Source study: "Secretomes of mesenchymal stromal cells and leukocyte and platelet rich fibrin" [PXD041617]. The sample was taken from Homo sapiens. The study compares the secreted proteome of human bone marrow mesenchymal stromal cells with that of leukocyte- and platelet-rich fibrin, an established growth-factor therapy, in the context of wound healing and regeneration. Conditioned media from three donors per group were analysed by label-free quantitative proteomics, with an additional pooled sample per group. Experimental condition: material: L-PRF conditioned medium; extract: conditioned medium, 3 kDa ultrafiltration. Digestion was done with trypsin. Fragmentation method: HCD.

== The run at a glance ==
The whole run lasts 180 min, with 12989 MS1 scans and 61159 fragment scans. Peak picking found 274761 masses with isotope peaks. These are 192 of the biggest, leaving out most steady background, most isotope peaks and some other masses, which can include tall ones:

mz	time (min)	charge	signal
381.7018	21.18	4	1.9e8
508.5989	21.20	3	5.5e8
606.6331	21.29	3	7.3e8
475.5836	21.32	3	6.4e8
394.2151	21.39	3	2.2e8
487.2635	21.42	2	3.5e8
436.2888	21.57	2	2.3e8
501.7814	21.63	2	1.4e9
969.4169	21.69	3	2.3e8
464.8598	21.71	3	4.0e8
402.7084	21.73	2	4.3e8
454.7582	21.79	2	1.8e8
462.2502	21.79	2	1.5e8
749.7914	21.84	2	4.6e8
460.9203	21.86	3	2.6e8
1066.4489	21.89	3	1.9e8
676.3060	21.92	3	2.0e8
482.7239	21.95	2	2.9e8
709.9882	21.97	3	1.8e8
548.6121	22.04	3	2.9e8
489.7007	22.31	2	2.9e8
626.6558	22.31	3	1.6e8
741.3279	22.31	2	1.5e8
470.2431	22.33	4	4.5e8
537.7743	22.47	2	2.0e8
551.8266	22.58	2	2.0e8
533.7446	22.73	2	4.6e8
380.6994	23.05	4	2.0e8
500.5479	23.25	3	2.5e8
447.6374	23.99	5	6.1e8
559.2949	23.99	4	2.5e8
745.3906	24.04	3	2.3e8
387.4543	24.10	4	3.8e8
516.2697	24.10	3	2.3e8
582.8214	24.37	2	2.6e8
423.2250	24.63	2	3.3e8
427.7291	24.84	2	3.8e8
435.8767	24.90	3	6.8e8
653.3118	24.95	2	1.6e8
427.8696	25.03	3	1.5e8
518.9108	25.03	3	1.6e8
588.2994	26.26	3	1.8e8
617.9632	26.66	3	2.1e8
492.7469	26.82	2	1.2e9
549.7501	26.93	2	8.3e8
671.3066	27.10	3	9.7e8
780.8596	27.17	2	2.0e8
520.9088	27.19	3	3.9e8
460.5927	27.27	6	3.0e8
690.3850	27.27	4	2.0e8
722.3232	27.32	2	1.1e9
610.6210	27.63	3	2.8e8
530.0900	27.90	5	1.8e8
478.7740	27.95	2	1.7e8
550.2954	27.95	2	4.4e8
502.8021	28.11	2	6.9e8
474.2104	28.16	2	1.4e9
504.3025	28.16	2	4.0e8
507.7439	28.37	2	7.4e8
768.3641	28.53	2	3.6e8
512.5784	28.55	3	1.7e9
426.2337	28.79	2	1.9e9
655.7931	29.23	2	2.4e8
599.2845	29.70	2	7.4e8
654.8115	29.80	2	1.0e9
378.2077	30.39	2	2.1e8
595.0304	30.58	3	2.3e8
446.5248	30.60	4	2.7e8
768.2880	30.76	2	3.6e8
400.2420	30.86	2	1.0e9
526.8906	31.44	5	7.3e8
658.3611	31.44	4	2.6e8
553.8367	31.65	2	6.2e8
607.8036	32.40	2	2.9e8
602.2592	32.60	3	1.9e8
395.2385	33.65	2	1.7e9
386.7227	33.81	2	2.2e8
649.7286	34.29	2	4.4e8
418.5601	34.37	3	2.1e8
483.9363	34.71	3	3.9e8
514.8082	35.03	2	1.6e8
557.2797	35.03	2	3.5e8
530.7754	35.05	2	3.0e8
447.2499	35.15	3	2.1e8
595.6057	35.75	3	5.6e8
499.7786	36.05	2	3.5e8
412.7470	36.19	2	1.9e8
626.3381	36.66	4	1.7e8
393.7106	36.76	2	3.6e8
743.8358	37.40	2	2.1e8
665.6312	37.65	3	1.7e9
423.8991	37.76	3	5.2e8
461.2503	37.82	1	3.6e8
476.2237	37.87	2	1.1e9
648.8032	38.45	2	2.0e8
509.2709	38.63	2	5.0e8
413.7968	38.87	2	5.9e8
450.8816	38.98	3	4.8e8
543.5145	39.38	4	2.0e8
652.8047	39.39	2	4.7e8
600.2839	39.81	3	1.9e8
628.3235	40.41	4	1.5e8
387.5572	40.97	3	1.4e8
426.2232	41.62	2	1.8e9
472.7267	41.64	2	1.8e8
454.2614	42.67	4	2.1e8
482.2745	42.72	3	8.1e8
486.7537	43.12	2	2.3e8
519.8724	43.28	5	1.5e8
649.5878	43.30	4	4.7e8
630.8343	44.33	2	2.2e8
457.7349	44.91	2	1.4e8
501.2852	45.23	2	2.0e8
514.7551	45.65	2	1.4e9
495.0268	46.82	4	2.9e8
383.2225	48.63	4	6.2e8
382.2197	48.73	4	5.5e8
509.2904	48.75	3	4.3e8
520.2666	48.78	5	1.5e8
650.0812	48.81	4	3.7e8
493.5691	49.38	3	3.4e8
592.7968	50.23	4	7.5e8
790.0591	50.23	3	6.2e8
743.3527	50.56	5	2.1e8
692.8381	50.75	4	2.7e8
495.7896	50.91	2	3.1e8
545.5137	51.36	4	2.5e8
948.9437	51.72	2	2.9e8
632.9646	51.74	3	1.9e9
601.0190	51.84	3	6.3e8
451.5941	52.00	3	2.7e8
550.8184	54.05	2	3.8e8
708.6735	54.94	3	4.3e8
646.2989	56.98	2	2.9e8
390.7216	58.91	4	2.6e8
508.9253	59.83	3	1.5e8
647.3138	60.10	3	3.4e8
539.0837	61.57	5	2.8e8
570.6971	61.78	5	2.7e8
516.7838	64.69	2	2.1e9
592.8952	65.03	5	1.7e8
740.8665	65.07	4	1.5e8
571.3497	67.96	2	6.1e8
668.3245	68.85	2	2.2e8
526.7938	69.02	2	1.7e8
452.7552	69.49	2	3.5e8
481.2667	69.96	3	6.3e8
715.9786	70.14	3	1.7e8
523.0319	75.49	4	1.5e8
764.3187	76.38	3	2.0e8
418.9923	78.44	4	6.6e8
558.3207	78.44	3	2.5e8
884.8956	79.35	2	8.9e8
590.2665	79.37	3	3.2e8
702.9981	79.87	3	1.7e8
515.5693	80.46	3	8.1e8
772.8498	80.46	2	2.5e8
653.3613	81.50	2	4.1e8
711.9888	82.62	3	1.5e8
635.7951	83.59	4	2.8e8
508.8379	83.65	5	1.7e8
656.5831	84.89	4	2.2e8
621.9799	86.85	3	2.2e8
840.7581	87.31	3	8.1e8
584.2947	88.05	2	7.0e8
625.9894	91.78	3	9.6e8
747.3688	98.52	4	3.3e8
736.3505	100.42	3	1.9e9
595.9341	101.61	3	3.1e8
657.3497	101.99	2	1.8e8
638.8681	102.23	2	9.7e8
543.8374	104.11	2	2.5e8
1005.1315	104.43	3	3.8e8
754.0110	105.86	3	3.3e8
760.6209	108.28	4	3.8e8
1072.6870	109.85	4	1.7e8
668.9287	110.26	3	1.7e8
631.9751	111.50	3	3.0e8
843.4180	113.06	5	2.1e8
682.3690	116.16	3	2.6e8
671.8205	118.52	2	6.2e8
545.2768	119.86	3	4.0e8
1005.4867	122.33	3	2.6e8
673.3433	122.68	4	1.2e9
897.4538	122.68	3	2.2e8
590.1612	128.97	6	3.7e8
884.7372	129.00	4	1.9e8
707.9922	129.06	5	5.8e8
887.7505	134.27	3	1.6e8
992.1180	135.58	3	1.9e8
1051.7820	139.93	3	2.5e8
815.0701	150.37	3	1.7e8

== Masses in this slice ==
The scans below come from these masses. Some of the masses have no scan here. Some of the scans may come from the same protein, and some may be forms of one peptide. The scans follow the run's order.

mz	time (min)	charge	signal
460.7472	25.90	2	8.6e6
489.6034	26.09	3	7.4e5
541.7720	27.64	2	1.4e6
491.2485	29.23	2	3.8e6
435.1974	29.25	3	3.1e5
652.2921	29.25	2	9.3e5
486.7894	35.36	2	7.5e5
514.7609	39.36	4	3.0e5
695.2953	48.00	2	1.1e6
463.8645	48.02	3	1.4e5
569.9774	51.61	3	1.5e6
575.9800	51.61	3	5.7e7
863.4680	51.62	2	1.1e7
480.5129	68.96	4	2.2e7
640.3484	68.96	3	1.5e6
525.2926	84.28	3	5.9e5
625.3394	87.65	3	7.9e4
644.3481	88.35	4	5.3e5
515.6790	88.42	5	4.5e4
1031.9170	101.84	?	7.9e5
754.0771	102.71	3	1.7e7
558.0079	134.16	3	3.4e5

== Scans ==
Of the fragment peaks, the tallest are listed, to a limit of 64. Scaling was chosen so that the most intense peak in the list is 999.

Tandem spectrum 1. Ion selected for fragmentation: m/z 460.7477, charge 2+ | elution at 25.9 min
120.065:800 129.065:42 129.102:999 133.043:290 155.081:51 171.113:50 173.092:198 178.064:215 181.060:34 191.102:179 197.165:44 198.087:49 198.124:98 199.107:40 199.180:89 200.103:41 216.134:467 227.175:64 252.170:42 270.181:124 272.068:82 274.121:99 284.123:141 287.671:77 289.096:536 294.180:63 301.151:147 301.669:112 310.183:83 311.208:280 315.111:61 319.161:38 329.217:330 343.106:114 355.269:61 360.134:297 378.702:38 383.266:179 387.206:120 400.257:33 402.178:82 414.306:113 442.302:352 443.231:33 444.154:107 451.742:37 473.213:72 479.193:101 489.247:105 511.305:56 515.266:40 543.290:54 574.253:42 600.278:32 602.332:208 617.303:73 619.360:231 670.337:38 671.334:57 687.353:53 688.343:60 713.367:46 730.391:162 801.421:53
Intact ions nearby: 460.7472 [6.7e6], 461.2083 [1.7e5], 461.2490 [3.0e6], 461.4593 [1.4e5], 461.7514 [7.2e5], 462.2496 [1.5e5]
Possible identities:
- SKLIC[Carbamidomethyl]QAT (confidence 99%)
Source protein: Immunoglobulin heavy constant mu (IGHM, P01871) (or a close relative)
Ions assigned:
y1 +T: 120.065
y2 +A: 191.102
y3 +Q: 319.161
y4 +C[Carbamidomethyl]: 479.193
b2 +SK: 216.134
b3 +L: 329.217
b4 +I: 442.302
b5 +C[Carbamidomethyl]: 602.332
b5++: 301.669
b6 +Q: 730.391
b7 +A: 801.421
y2-H2O: 173.092
y3-H2O: 301.151
y6-H2O: 687.353
b2-H2O: 198.124
b2-NH3: 199.107
b3-H2O: 311.208
b6-NH3: 713.367
a4: 414.306
p-H2O++: 451.742
internal-LI-CO: 199.180
internal-QA: 200.103
internal-LI: 227.175
internal-IC[Carbamidomethyl]: 274.121
internal-C[Carbamidomethyl]Q: 289.096
internal-KLI: 355.269
internal-C[Carbamidomethyl]QA: 360.134
internal-LIC[Carbamidomethyl]: 387.206
internal-IC[Carbamidomethyl]Q: 402.178
internal-LIC[Carbamidomethyl]Q: 515.266
immonium C(cam): 133.043

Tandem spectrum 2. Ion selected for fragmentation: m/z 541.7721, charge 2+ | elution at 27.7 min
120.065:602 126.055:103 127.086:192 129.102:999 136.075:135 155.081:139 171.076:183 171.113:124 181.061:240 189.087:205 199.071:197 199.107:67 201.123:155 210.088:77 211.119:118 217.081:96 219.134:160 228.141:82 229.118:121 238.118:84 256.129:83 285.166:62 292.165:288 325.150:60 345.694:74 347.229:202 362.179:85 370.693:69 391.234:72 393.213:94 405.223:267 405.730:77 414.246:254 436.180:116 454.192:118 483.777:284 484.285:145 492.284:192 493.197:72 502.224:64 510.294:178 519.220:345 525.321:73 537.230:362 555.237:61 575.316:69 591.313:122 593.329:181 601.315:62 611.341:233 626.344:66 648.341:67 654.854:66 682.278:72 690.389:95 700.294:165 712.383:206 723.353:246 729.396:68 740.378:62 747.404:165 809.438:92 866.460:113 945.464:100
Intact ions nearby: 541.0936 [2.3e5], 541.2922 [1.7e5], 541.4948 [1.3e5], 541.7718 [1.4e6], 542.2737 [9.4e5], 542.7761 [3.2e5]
Possible identities:
- ESGPTTYKVT (confidence 99%)
Source protein: Immunoglobulin heavy constant mu (IGHM, P01871) (or a close relative)
Ions assigned:
y1 +T: 120.065
y2 +V: 219.134
y3 +K: 347.229
y4 +Y: 510.294
y5 +T: 611.341
y6 +T: 712.383
y7 +P: 809.438
y7++: 405.223
y8 +G: 866.460
b2 +ES: 217.081
y2-H2O: 201.123
y4-H2O: 492.284
y5-H2O: 593.329
b2-H2O: 199.071
b5-H2O: 454.192
b6-H2O: 555.237
b9-H2O: 945.464
a2: 189.087
internal-GPT-H2O: 238.118
internal-GPT: 256.129
internal-YKV: 391.234
internal-TYK: 393.213
internal-PTTYK: 591.313
immonium Y: 136.075

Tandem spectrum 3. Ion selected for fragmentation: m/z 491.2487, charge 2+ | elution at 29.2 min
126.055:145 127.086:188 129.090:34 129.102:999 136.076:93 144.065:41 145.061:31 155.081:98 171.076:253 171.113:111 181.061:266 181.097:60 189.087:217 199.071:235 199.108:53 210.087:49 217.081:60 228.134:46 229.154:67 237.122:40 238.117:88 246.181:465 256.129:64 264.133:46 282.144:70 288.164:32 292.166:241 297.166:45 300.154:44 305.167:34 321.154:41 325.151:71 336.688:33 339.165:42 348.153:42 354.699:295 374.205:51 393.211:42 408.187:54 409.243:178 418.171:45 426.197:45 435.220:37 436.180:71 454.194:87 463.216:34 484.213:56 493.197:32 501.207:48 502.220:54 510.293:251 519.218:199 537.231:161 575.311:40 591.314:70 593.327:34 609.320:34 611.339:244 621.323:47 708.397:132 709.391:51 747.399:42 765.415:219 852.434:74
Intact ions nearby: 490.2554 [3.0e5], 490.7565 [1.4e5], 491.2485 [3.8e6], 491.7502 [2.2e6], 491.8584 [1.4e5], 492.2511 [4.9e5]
Compared with scan 2, the neutral mass is about 101.05 Da lighter. The peaks in common include that scan's b2. Shifted by that mass: that scan's y3 to 246.181 (y2 here), y4 to 409.243 (y3 here), y5 to 510.293 (y4 here), y6 to 611.339 (y5 here), y7 to 708.397 (y6 here).
Possible identities:
- ESGPTTYKV (confidence 99%)
Source protein: Immunoglobulin heavy constant mu (IGHM, P01871) (or a close relative)
Ions assigned:
y2 +KV: 246.181
y3 +Y: 409.243
y4 +T: 510.293
y5 +T: 611.339
y6 +P: 708.397
y6++: 354.699
y7 +G: 765.415
y8 +S: 852.434
b2 +ES: 217.081
y2-NH3: 229.154
y5-H2O: 593.327
y5-H2O++: 297.166
y7-H2O: 747.399
y7-H2O++: 374.205
b2-H2O: 199.071
b5-H2O: 454.194
a2: 189.087
internal-GPT-H2O: 238.117
internal-GPT: 256.129
internal-PTT-H2O: 282.144
internal-PTT: 300.154
internal-TYK: 393.211
internal-PTTY: 463.216
internal-PTTYK: 591.314
immonium Y: 136.076

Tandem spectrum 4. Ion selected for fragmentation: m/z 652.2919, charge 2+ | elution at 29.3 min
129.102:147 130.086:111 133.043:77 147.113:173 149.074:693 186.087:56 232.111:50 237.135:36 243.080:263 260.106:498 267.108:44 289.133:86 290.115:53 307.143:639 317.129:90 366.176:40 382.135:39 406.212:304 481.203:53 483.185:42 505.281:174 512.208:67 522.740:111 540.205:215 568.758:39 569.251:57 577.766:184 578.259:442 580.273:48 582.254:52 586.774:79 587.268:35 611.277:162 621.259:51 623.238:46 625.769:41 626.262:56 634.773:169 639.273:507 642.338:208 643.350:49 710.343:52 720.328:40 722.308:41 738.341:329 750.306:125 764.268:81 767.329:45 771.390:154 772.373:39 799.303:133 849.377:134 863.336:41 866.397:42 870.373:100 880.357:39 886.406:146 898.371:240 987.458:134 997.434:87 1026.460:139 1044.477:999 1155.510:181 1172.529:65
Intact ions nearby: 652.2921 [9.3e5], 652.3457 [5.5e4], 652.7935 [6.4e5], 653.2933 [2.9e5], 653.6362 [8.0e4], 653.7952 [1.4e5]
Possible identities:
- MQGTDEHVVC[Carbamidomethyl]K (confidence 99%)
Source protein: Immunoglobulin heavy constant mu (IGHM, P01871)
Ions assigned:
y1 +K: 147.113
y2 +C[Carbamidomethyl]: 307.143
y3 +V: 406.212
y4 +V: 505.281
y5 +H: 642.338
y6 +E: 771.390
y7 +D: 886.406
y8 +T: 987.458
y9 +G: 1044.477
y9++: 522.740
y10 +Q: 1172.529
y10++: 586.774
b2 +MQ: 260.106
b3 +G: 317.129
b7: 799.303
b8 +V: 898.371
b9 +V: 997.434
y1-H2O: 129.102
y1-NH3: 130.086
y2-NH3: 290.115
y9-H2O: 1026.460
y10-NH3: 1155.510
y10-H2O++: 577.766
y10-NH3++: 578.259
b2-NH3: 243.080
b8-H2O: 880.357
a2: 232.111
a3: 289.133
a8: 870.373
internal-QG: 186.087
internal-HV: 237.135
internal-EH: 267.108
internal-EHV: 366.176
internal-DEH: 382.135
internal-DEHV: 481.203
internal-TDEH: 483.185
immonium C(cam): 133.043

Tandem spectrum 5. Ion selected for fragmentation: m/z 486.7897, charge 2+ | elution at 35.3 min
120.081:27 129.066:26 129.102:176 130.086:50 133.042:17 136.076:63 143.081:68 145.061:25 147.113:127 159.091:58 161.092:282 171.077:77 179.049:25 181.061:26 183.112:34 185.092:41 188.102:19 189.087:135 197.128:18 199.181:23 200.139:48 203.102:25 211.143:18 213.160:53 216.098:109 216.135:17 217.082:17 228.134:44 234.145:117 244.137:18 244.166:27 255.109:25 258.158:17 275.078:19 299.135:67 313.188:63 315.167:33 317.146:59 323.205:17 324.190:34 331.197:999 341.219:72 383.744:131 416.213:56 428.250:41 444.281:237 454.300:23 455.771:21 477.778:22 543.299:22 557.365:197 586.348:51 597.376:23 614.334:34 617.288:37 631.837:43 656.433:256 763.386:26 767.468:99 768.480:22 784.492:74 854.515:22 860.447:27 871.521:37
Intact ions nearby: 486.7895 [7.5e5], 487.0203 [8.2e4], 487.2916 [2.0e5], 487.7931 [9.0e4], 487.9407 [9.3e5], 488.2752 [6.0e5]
Possible identities:
- TSQVLLPSK (confidence 99%)
Source protein: Immunoglobulin heavy constant mu (IGHM, P01871) (or a close relative)
Ions assigned:
y1 +K: 147.113
y2 +S: 234.145
y3 +P: 331.197
y4 +L: 444.281
y5 +L: 557.365
y6 +V: 656.433
y7 +Q: 784.492
y8 +S: 871.521
b2 +TS: 189.087
b3 +Q: 317.146
b4 +V: 416.213
y1-H2O: 129.102
y1-NH3: 130.086
y2-H2O: 216.135
y3-H2O: 313.188
y7-NH3: 767.468
y7-H2O++: 383.744
b2-H2O: 171.077
b3-H2O: 299.135
a2: 161.092
internal-PS: 185.092
internal-SQ-CO: 188.102
internal-QV-CO: 200.139
internal-LP: 211.143
internal-VL: 213.160
internal-SQ: 216.098
internal-QV: 228.134
internal-SQV: 315.167
internal-QVL: 341.219
internal-SQVL: 428.250
internal-QVLL: 454.300

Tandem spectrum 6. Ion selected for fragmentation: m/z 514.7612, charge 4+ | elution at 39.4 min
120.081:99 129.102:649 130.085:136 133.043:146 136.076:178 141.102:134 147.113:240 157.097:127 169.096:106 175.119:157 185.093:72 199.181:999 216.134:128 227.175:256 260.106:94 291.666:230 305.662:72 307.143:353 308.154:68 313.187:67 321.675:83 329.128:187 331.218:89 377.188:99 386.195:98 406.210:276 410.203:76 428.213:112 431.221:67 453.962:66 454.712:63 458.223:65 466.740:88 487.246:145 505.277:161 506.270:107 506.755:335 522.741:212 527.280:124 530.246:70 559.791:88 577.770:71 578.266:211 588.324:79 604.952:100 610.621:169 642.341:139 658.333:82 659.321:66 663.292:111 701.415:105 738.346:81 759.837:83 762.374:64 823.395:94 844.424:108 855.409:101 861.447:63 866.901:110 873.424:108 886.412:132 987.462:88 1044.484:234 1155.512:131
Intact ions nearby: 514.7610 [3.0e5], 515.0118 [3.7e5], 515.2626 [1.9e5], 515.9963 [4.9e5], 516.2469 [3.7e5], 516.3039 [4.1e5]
Compared with scan 4, this peptide measures about 752.45 Da heavier. Recurring here: that scan's y2, y3, y4, y5, y7, y8, y9 and y9++.
Possible identities:
- LLPSKDVMQGTDEHVVC[Carbamidomethyl]K (confidence 99%)
Source protein: Immunoglobulin heavy constant mu (IGHM, P01871)
Ions assigned:
y1 +K: 147.113
y2 +C[Carbamidomethyl]: 307.143
y3 +V: 406.210
y4 +V: 505.277
y5 +H: 642.341
y5++: 321.675
y6++ +E: 386.195
y7 +D: 886.412
y8 +T: 987.462
y9 +G: 1044.484
y9++: 522.741
y14++: 823.395
y15++ +S: 866.901
y15+++: 578.266
y16+++ +P: 610.621
b2 +LL: 227.175
y1-H2O: 129.102
y1-NH3: 130.085
y6-H2O++: 377.188
y10-NH3: 1155.512
y10-H2O++: 577.770
a2: 199.181
internal-PS-CO: 157.097
internal-PS: 185.093
internal-SK: 216.134
internal-MQ: 260.106
internal-PSK: 313.187
internal-PSKD: 428.213
internal-PSKDV: 527.280
immonium C(cam): 133.043

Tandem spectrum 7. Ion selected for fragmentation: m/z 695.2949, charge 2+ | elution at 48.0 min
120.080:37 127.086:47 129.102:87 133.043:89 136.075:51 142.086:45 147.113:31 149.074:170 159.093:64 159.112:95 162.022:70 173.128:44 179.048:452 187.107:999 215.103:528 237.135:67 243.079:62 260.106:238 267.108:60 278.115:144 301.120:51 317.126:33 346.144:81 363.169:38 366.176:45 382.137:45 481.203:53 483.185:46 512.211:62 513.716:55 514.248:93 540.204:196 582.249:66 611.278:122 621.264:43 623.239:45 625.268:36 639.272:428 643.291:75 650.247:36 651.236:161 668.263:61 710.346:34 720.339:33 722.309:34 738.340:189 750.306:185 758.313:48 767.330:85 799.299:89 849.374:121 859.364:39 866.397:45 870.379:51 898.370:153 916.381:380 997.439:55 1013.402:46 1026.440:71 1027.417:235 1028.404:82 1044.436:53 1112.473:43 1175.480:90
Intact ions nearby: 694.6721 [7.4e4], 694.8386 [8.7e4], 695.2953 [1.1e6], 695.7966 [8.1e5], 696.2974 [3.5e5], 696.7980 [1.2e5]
Possible identities:
- DVMQGTDEHVVC[Carbamidomethyl] (confidence 99%)
Source protein: Immunoglobulin heavy constant mu (IGHM, P01871)
Ions assigned:
y1 +C[Carbamidomethyl]: 179.048
y2 +V: 278.115
y4 +HV: 514.248
y5 +E: 643.291
y6 +D: 758.313
y7 +T: 859.364
y8 +G: 916.381
y9 +Q: 1044.436
y10 +M: 1175.480
b2 +DV: 215.103
b3 +M: 346.144
b9: 1013.402
b10 +V: 1112.473
y2-H2O: 260.106
y5-H2O: 625.268
y8-H2O: 898.370
y9-H2O: 1026.440
y9-NH3: 1027.417
y9-H2O++: 513.716
a2: 187.107
internal-HV: 237.135
internal-EH: 267.108
internal-MQG: 317.126
internal-EHV: 366.176
internal-DEH: 382.137
internal-DEHV: 481.203
internal-TDEH: 483.185
immonium C(cam): 133.043

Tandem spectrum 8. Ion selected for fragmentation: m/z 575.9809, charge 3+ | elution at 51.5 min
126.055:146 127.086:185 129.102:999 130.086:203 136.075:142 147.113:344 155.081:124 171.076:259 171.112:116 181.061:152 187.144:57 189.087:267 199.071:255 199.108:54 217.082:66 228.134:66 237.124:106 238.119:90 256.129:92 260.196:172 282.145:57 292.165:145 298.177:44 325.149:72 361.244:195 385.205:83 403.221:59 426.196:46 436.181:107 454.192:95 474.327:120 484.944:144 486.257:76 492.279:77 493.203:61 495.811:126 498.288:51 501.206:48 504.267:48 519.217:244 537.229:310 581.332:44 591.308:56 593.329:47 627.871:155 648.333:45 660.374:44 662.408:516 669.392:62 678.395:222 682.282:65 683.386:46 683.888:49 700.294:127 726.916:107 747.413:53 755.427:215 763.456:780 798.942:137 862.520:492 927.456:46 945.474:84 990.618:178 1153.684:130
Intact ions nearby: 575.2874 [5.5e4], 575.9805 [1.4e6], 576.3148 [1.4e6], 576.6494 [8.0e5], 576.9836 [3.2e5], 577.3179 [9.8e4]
Compared with scan 2, the neutral mass is about 643.39 Da heavier. Shared peaks include that scan's b2. Moved by the same mass, divided by the ion's charge: scan 2's y1 to 763.456 (y7 here), y2 to 862.520 (y8 here), y3 to 990.618 (y9 here), y4 to 1153.684 (y10 here), y7++ to 726.916 (y13++ here).
Possible identities:
- ESGPTTYKVTSTLTIK (confidence 99%)
Source protein: Immunoglobulin heavy constant mu (IGHM, P01871) (or a close relative)
Ions assigned:
y1 +K: 147.113
y2 +I: 260.196
y3 +T: 361.244
y4 +L: 474.327
y6 +ST: 662.408
y7 +T: 763.456
y8 +V: 862.520
y9 +K: 990.618
y9++: 495.811
y10 +Y: 1153.684
y11++ +T: 627.871
y12++ +T: 678.395
y13++ +P: 726.916
y13+++: 484.944
y14++ +G: 755.427
y15++ +S: 798.942
b2 +ES: 217.082
y1-H2O: 129.102
y1-NH3: 130.086
y12-H2O++: 669.392
b2-H2O: 199.071
b5-H2O: 454.192
b9-H2O: 945.474
a2: 189.087
internal-GP-CO: 127.086
internal-GP: 155.081
internal-PT-CO: 171.112
internal-PT: 199.108
internal-GPT-H2O: 238.119
internal-GPT: 256.129
internal-YK: 292.165
internal-TSTL: 403.221
internal-TYKV: 492.279
immonium Y: 136.075

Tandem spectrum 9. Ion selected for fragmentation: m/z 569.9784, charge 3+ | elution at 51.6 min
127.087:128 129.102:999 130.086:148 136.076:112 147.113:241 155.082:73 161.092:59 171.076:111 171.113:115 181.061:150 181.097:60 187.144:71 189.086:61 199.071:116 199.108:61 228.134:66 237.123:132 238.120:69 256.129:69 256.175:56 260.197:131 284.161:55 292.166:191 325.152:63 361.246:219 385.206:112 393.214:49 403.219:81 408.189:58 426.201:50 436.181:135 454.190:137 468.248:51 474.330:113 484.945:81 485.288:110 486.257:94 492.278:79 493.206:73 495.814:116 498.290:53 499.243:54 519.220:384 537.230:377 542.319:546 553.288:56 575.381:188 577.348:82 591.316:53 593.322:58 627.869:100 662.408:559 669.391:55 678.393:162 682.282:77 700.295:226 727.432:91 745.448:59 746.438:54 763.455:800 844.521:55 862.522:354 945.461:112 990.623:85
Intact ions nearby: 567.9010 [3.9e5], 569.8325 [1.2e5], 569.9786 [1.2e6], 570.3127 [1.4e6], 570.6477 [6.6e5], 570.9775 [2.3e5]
Relative to scan 8, this peptide measures about 18.01 Da lighter. The peaks in common include scan 8's y4, y6, y7, y8, y9, y9++, y11++ and y12++. Moved by the same mass: scan 8's b2 to 199.071.
Possible identities:
- [Glu->pyro-Glu]-ESGPTTYKVTSTLTIK (confidence 75%)
- other (confidence 25%)
Source protein: Immunoglobulin heavy constant mu (IGHM, P01871) (or a close relative), if the peptide is right
Ions assigned:
y1 +K: 147.113
y2 +I: 260.197
y3 +T: 361.246
y4 +L: 474.330
y5 +T: 575.381
y6 +S: 662.408
y7 +T: 763.455
y8 +V: 862.522
y9 +K: 990.623
y9++: 495.814
y10++ +Y: 577.348
y11++ +T: 627.869
y12++ +T: 678.393
b2 +[Glu->pyro-Glu]-ES: 199.071
b5 +GPT: 454.190
b9: 945.461
y1-H2O: 129.102
y1-NH3: 130.086
y7-H2O: 745.448
y7-NH3: 746.438
y8-H2O: 844.521
y12-H2O++: 669.391
b2-H2O: 181.061
b5-H2O: 436.181
b6-H2O: 537.230
b7-H2O: 700.295
a2: 171.076
a5: 426.201
internal-GP-CO: 127.087
internal-GP: 155.082
internal-TS-CO: 161.092
internal-PT-CO: 171.113
internal-PT-H2O: 181.097
internal-TS: 189.086
internal-PT: 199.108
internal-GPT-H2O: 238.120
internal-GPT: 256.129
internal-YK: 292.166
internal-TYK: 393.214
internal-TSTL: 403.219
internal-PTTYK: 591.316
immonium Y: 136.076

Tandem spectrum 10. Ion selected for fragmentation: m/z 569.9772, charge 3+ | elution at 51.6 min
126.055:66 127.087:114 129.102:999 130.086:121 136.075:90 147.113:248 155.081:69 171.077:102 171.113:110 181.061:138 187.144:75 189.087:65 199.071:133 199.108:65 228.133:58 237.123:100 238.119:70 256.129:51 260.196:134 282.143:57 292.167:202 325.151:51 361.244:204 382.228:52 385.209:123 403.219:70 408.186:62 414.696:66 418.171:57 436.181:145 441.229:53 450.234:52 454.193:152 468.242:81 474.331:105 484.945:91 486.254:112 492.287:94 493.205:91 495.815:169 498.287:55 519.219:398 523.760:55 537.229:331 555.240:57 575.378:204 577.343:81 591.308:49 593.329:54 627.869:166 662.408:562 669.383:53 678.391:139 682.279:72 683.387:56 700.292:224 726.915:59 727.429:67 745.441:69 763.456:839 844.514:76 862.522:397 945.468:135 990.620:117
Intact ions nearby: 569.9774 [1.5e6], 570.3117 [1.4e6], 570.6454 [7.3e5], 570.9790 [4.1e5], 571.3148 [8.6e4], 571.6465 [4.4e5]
Compared with scan 8, this peptide measures about 18.01 Da lighter. Shared peaks include that scan's y7, y8, y9, y9++, y11++, y12++, y13++ and y13+++. Shifted by that mass: scan 8's b2 to 199.071.
Possible identities:
- [Glu->pyro-Glu]-ESGPTTYKVTSTLTIK (confidence 75%)
- other (confidence 25%)
Source protein: Immunoglobulin heavy constant mu (IGHM, P01871) (or a close relative), if the peptide is right
Ions assigned:
y1 +K: 147.113
y2 +I: 260.196
y3 +T: 361.244
y4 +L: 474.331
y5 +T: 575.378
y6 +S: 662.408
y7 +T: 763.456
y7++: 382.228
y8 +V: 862.522
y9 +K: 990.620
y9++: 495.815
y10++ +Y: 577.343
y11++ +T: 627.869
y12++ +T: 678.391
y13++ +P: 726.915
y13+++: 484.945
b2 +[Glu->pyro-Glu]-ES: 199.071
b5 +GPT: 454.193
b6 +T: 555.240
b9 +YKV: 945.468
b10++ +T: 523.760
y1-H2O: 129.102
y1-NH3: 130.086
y7-H2O: 745.441
y8-H2O: 844.514
y12-H2O++: 669.383
b2-H2O: 181.061
b5-H2O: 436.181
b6-H2O: 537.229
b7-H2O: 700.292
b8-H2O++: 414.696
a2: 171.077
internal-GP-CO: 127.087
internal-GP: 155.081
internal-PT-CO: 171.113
internal-TS: 189.087
internal-PT: 199.108
internal-GPT-H2O: 238.119
internal-GPT: 256.129
internal-YK: 292.167
internal-TSTL: 403.219
immonium Y: 136.075

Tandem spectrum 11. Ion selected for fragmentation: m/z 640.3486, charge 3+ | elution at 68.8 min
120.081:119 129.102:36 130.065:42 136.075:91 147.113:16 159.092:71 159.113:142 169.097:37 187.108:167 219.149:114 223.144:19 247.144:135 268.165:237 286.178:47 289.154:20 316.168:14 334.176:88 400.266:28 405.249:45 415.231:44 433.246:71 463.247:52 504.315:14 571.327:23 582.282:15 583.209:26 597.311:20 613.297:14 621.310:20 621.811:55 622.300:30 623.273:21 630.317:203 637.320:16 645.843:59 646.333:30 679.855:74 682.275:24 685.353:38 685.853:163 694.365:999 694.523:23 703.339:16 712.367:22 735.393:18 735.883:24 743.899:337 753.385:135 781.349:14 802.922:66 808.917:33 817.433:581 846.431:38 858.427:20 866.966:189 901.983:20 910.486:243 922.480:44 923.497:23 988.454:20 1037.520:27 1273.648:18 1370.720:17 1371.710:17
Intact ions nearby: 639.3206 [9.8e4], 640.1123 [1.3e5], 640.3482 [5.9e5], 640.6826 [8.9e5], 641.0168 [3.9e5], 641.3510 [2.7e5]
Possible identities:
- VSVFVPPRDGFFGNPRK (confidence 99%)
Source protein: Immunoglobulin heavy constant mu (IGHM, P01871) (or a close relative)
Ions assigned:
y1 +K: 147.113
y3 +PR: 400.266
y5 +GN: 571.327
y8 +GFF: 922.480
y9 +D: 1037.520
y10++ +R: 597.311
y11++ +P: 645.843
y12++ +P: 694.365
y13++ +V: 743.899
y14++ +F: 817.433
y15++ +V: 866.966
y16++ +S: 910.486
b2 +VS: 187.108
b3 +V: 286.178
b4 +F: 433.246
b15++: 808.917
y1-H2O: 129.102
y11-NH3: 1273.648
y11-NH3++: 637.320
y12-H2O++: 685.353
y12-NH3++: 685.853
y13-NH3++: 735.393
y16-NH3++: 901.983
b2-H2O: 169.097
b3-H2O: 268.165
b4-H2O: 415.231
a2: 159.113
a4: 405.249
internal-VF-CO: 219.149
internal-VF: 247.144
internal-SVF-H2O: 316.168
internal-SVF: 334.176
immonium F: 120.081

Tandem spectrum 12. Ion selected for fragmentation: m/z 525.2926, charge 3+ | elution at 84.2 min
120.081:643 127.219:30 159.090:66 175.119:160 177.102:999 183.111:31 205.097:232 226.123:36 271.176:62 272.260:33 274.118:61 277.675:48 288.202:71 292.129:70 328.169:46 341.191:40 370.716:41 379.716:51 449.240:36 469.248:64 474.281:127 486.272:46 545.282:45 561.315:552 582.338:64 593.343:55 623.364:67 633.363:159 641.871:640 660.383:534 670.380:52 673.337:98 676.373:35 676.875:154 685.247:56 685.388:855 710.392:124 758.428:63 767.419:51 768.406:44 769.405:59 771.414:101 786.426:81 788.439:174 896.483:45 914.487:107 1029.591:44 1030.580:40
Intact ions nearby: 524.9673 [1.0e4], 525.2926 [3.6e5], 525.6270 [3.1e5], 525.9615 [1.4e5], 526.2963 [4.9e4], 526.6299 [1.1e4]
Possible identities:
- GFSPRQIQVSWLR (confidence 99%)
Source protein: Immunoglobulin heavy constant mu (IGHM, P01871)
Ions assigned:
y1 +R: 175.119
y2 +L: 288.202
y3 +W: 474.281
y4 +S: 561.315
y5 +V: 660.383
y6 +Q: 788.439
y8 +QI: 1029.591
y9++ +R: 593.343
y10++ +P: 641.871
y11++ +S: 685.388
b2 +GF: 205.097
b3 +S: 292.129
b5 +PR: 545.282
b6 +Q: 673.337
b7 +I: 786.426
b8 +Q: 914.487
y2-NH3: 271.176
y6-NH3: 771.414
y10-NH3++: 633.363
y11-NH3++: 676.875
b3-H2O: 274.118
b6-H2O++: 328.169
b7-H2O: 768.406
b7-NH3: 769.405
a2: 177.102
a7: 758.428
internal-SPR: 341.191
internal-SPRQ: 469.248
internal-VSWL: 486.272
internal-PRQIQ: 623.364
immonium F: 120.081
immonium W: 159.090

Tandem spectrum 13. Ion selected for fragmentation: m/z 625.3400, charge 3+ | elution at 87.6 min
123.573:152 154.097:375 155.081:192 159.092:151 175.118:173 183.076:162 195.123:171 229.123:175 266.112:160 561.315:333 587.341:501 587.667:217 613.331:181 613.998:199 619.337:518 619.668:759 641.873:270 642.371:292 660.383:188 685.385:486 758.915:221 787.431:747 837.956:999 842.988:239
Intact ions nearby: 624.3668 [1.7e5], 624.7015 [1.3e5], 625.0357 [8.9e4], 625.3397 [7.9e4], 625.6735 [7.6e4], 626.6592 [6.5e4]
Against scan 12, this peptide measures about 300.14 Da heavier. Recurring here: scan 12's y1, y4, y5, y10++ and y11++.
Possible identities:
- QATGFSPRQIQVSWLR (confidence 99%)
Source protein: Immunoglobulin heavy constant mu (IGHM, P01871)
Ions assigned:
y1 +R: 175.118
y4 +SWL: 561.315
y5 +V: 660.383
y10++: 641.873
y11++ +S: 685.385
y12++ +F: 758.915
y13++ +G: 787.431
y14++ +T: 837.956
y5-H2O: 642.371
b2-NH3: 183.076
p-H2O+++: 619.337
p-NH3+++: 619.668
immonium W: 159.092

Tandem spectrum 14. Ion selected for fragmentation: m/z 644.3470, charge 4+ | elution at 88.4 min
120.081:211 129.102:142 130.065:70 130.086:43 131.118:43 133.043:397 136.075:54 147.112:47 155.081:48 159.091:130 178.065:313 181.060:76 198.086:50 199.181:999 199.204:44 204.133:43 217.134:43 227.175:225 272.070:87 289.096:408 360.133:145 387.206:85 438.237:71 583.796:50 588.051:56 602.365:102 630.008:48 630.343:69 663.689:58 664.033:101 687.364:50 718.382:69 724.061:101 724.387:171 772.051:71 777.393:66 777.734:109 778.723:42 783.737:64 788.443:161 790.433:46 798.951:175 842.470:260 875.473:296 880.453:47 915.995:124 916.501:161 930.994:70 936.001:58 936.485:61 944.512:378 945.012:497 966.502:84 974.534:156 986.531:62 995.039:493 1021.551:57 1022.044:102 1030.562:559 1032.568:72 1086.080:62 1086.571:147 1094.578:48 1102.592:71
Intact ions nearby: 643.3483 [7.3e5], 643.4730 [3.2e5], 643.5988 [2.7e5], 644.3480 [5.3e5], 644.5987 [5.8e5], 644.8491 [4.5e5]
Possible identities:
- LIC[Carbamidomethyl]QATGFSPRQIQVSWLREGK (confidence 99%)
Source protein: Immunoglobulin heavy constant mu (IGHM, P01871)
Ions assigned:
y1 +K: 147.112
y2 +G: 204.133
y5 +LRE: 602.365
y6 +W: 788.443
y7 +S: 875.473
y7++: 438.237
y8 +V: 974.534
y9 +Q: 1102.592
y13++: 798.951
y14++ +S: 842.470
y15++ +F: 915.995
y16++ +G: 944.512
y16+++: 630.008
y17++ +T: 995.039
y17+++: 663.689
y18++ +A: 1030.562
y18+++: 687.364
y19++ +Q: 1094.578
b2 +LI: 227.175
b3 +C[Carbamidomethyl]: 387.206
y1-H2O: 129.102
y1-NH3: 130.086
y13-NH3++: 790.433
y16-NH3++: 936.001
y17-NH3++: 986.531
y18-H2O++: 1021.551
y18-NH3++: 1022.044
y19-NH3++: 1086.080
a2: 199.181
internal-C[Carbamidomethyl]Q: 289.096
internal-C[Carbamidomethyl]QA: 360.133
immonium F: 120.081
immonium C(cam): 133.043
immonium W: 159.091
y16+++ iso1: 630.343
y15++ iso1: 916.501
y16++ iso1: 945.012

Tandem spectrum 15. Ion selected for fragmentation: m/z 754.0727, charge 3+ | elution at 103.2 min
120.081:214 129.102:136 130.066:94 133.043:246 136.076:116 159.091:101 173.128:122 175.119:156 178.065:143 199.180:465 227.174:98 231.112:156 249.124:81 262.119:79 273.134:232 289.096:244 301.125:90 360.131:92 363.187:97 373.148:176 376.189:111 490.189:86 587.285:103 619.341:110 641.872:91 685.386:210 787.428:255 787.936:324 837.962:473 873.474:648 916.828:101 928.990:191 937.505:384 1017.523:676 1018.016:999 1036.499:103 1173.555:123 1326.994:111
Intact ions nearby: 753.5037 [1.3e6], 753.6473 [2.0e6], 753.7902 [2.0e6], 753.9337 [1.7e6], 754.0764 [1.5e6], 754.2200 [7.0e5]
Compared with scan 14, the neutral mass is about 314.16 Da lighter. Recurring here: scan 14's b2. Shifted by that mass, divided by the ion's charge: that scan's y13++ to 641.872 (y10++ here), y14++ to 685.386 (y11++ here), y16++ to 787.428 (y13++ here), y17++ to 837.962 (y14++ here), y18++ to 873.474 (y15++ here).
Possible identities:
- LIC[Carbamidomethyl]QATGFSPRQIQVSWLR (confidence 90%)
Source protein: Immunoglobulin heavy constant mu (IGHM, P01871)
Ions assigned:
y1 +R: 175.119
y10++: 641.872
y11++ +S: 685.386
y13++ +GF: 787.428
y14++ +T: 837.962
y15++ +A: 873.474
y16++ +Q: 937.505
y17++ +C[Carbamidomethyl]: 1017.523
b2 +LI: 227.174
y16-NH3++: 928.990
a2: 199.180
internal-C[Carbamidomethyl]Q: 289.096
internal-C[Carbamidomethyl]QA: 360.131
immonium F: 120.081
immonium C(cam): 133.043
immonium W: 159.091
y13++ iso1: 787.936
y17++ iso1: 1018.016

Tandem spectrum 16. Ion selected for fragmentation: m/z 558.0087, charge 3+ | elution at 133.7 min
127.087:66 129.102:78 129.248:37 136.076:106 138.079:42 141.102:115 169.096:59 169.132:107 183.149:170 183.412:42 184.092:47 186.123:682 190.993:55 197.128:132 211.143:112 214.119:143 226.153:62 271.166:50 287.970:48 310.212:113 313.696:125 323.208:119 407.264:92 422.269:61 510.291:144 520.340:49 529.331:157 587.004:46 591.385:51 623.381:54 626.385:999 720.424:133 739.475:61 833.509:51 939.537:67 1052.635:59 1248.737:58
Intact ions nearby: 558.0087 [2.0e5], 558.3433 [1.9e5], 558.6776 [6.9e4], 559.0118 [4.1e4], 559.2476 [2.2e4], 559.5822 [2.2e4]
Possible identities:
- NVPLPVIAELPPKVSV (confidence 90%)
Source protein: Immunoglobulin heavy constant mu (IGHM, P01871) (or a close relative)
Ions assigned:
y5: 529.331
y6 +P: 626.385
y6++: 313.696
y7 +L: 739.475
y9 +AE: 939.537
y10 +I: 1052.635
y12 +PV: 1248.737
b2 +NV: 214.119
a2: 186.123
internal-VP-CO: 169.132
internal-PL-CO: 183.149
internal-VP: 197.128
internal-PL: 211.143
internal-PK: 226.153
internal-VPL: 310.212
internal-PPK: 323.208
internal-VPLP: 407.264
internal-PVIAE: 510.291
internal-PLPVIA: 591.385

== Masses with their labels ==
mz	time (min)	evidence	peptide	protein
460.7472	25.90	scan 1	SKLIC[Carbamidomethyl]QAT	IGHM (or a close relative)
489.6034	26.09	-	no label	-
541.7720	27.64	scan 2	ESGPTTYKVT	IGHM (or a close relative)
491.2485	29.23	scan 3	ESGPTTYKV	IGHM (or a close relative)
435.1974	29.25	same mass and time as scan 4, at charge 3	MQGTDEHVVC[Carbamidomethyl]K	IGHM
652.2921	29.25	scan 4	MQGTDEHVVC[Carbamidomethyl]K	IGHM
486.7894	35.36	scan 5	TSQVLLPSK	IGHM (or a close relative)
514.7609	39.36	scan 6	LLPSKDVMQGTDEHVVC[Carbamidomethyl]K	IGHM
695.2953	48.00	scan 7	DVMQGTDEHVVC[Carbamidomethyl]	IGHM
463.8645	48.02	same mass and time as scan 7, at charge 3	DVMQGTDEHVVC[Carbamidomethyl]	IGHM
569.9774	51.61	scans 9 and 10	[Glu->pyro-Glu]-ESGPTTYKVTSTLTIK (uncertain)	IGHM (or a close relative), if the peptide is right
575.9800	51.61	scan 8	ESGPTTYKVTSTLTIK	IGHM (or a close relative)
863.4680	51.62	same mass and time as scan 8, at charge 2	ESGPTTYKVTSTLTIK	IGHM (or a close relative)
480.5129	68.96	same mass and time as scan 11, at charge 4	VSVFVPPRDGFFGNPRK	IGHM (or a close relative)
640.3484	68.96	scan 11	VSVFVPPRDGFFGNPRK	IGHM (or a close relative)
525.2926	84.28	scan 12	GFSPRQIQVSWLR	IGHM
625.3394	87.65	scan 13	QATGFSPRQIQVSWLR	IGHM
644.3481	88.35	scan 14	LIC[Carbamidomethyl]QATGFSPRQIQVSWLREGK	IGHM
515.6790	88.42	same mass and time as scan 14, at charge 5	LIC[Carbamidomethyl]QATGFSPRQIQVSWLREGK	IGHM
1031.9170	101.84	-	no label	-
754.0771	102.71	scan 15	LIC[Carbamidomethyl]QATGFSPRQIQVSWLR	IGHM
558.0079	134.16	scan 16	NVPLPVIAELPPKVSV	IGHM (or a close relative)

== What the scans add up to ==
- Scans 1, 2, 3, 4, 5, 6, 7, 8, 11, 12, 13, 14, 15 and 16: 14 peptides of Immunoglobulin heavy constant mu (IGHM, P01871). These scans cover residues 68-89, 100-153 and 170-185 of its 474 residues. 7 of the peptides could also come from a close relative. Scans 9 and 10 may belong here too.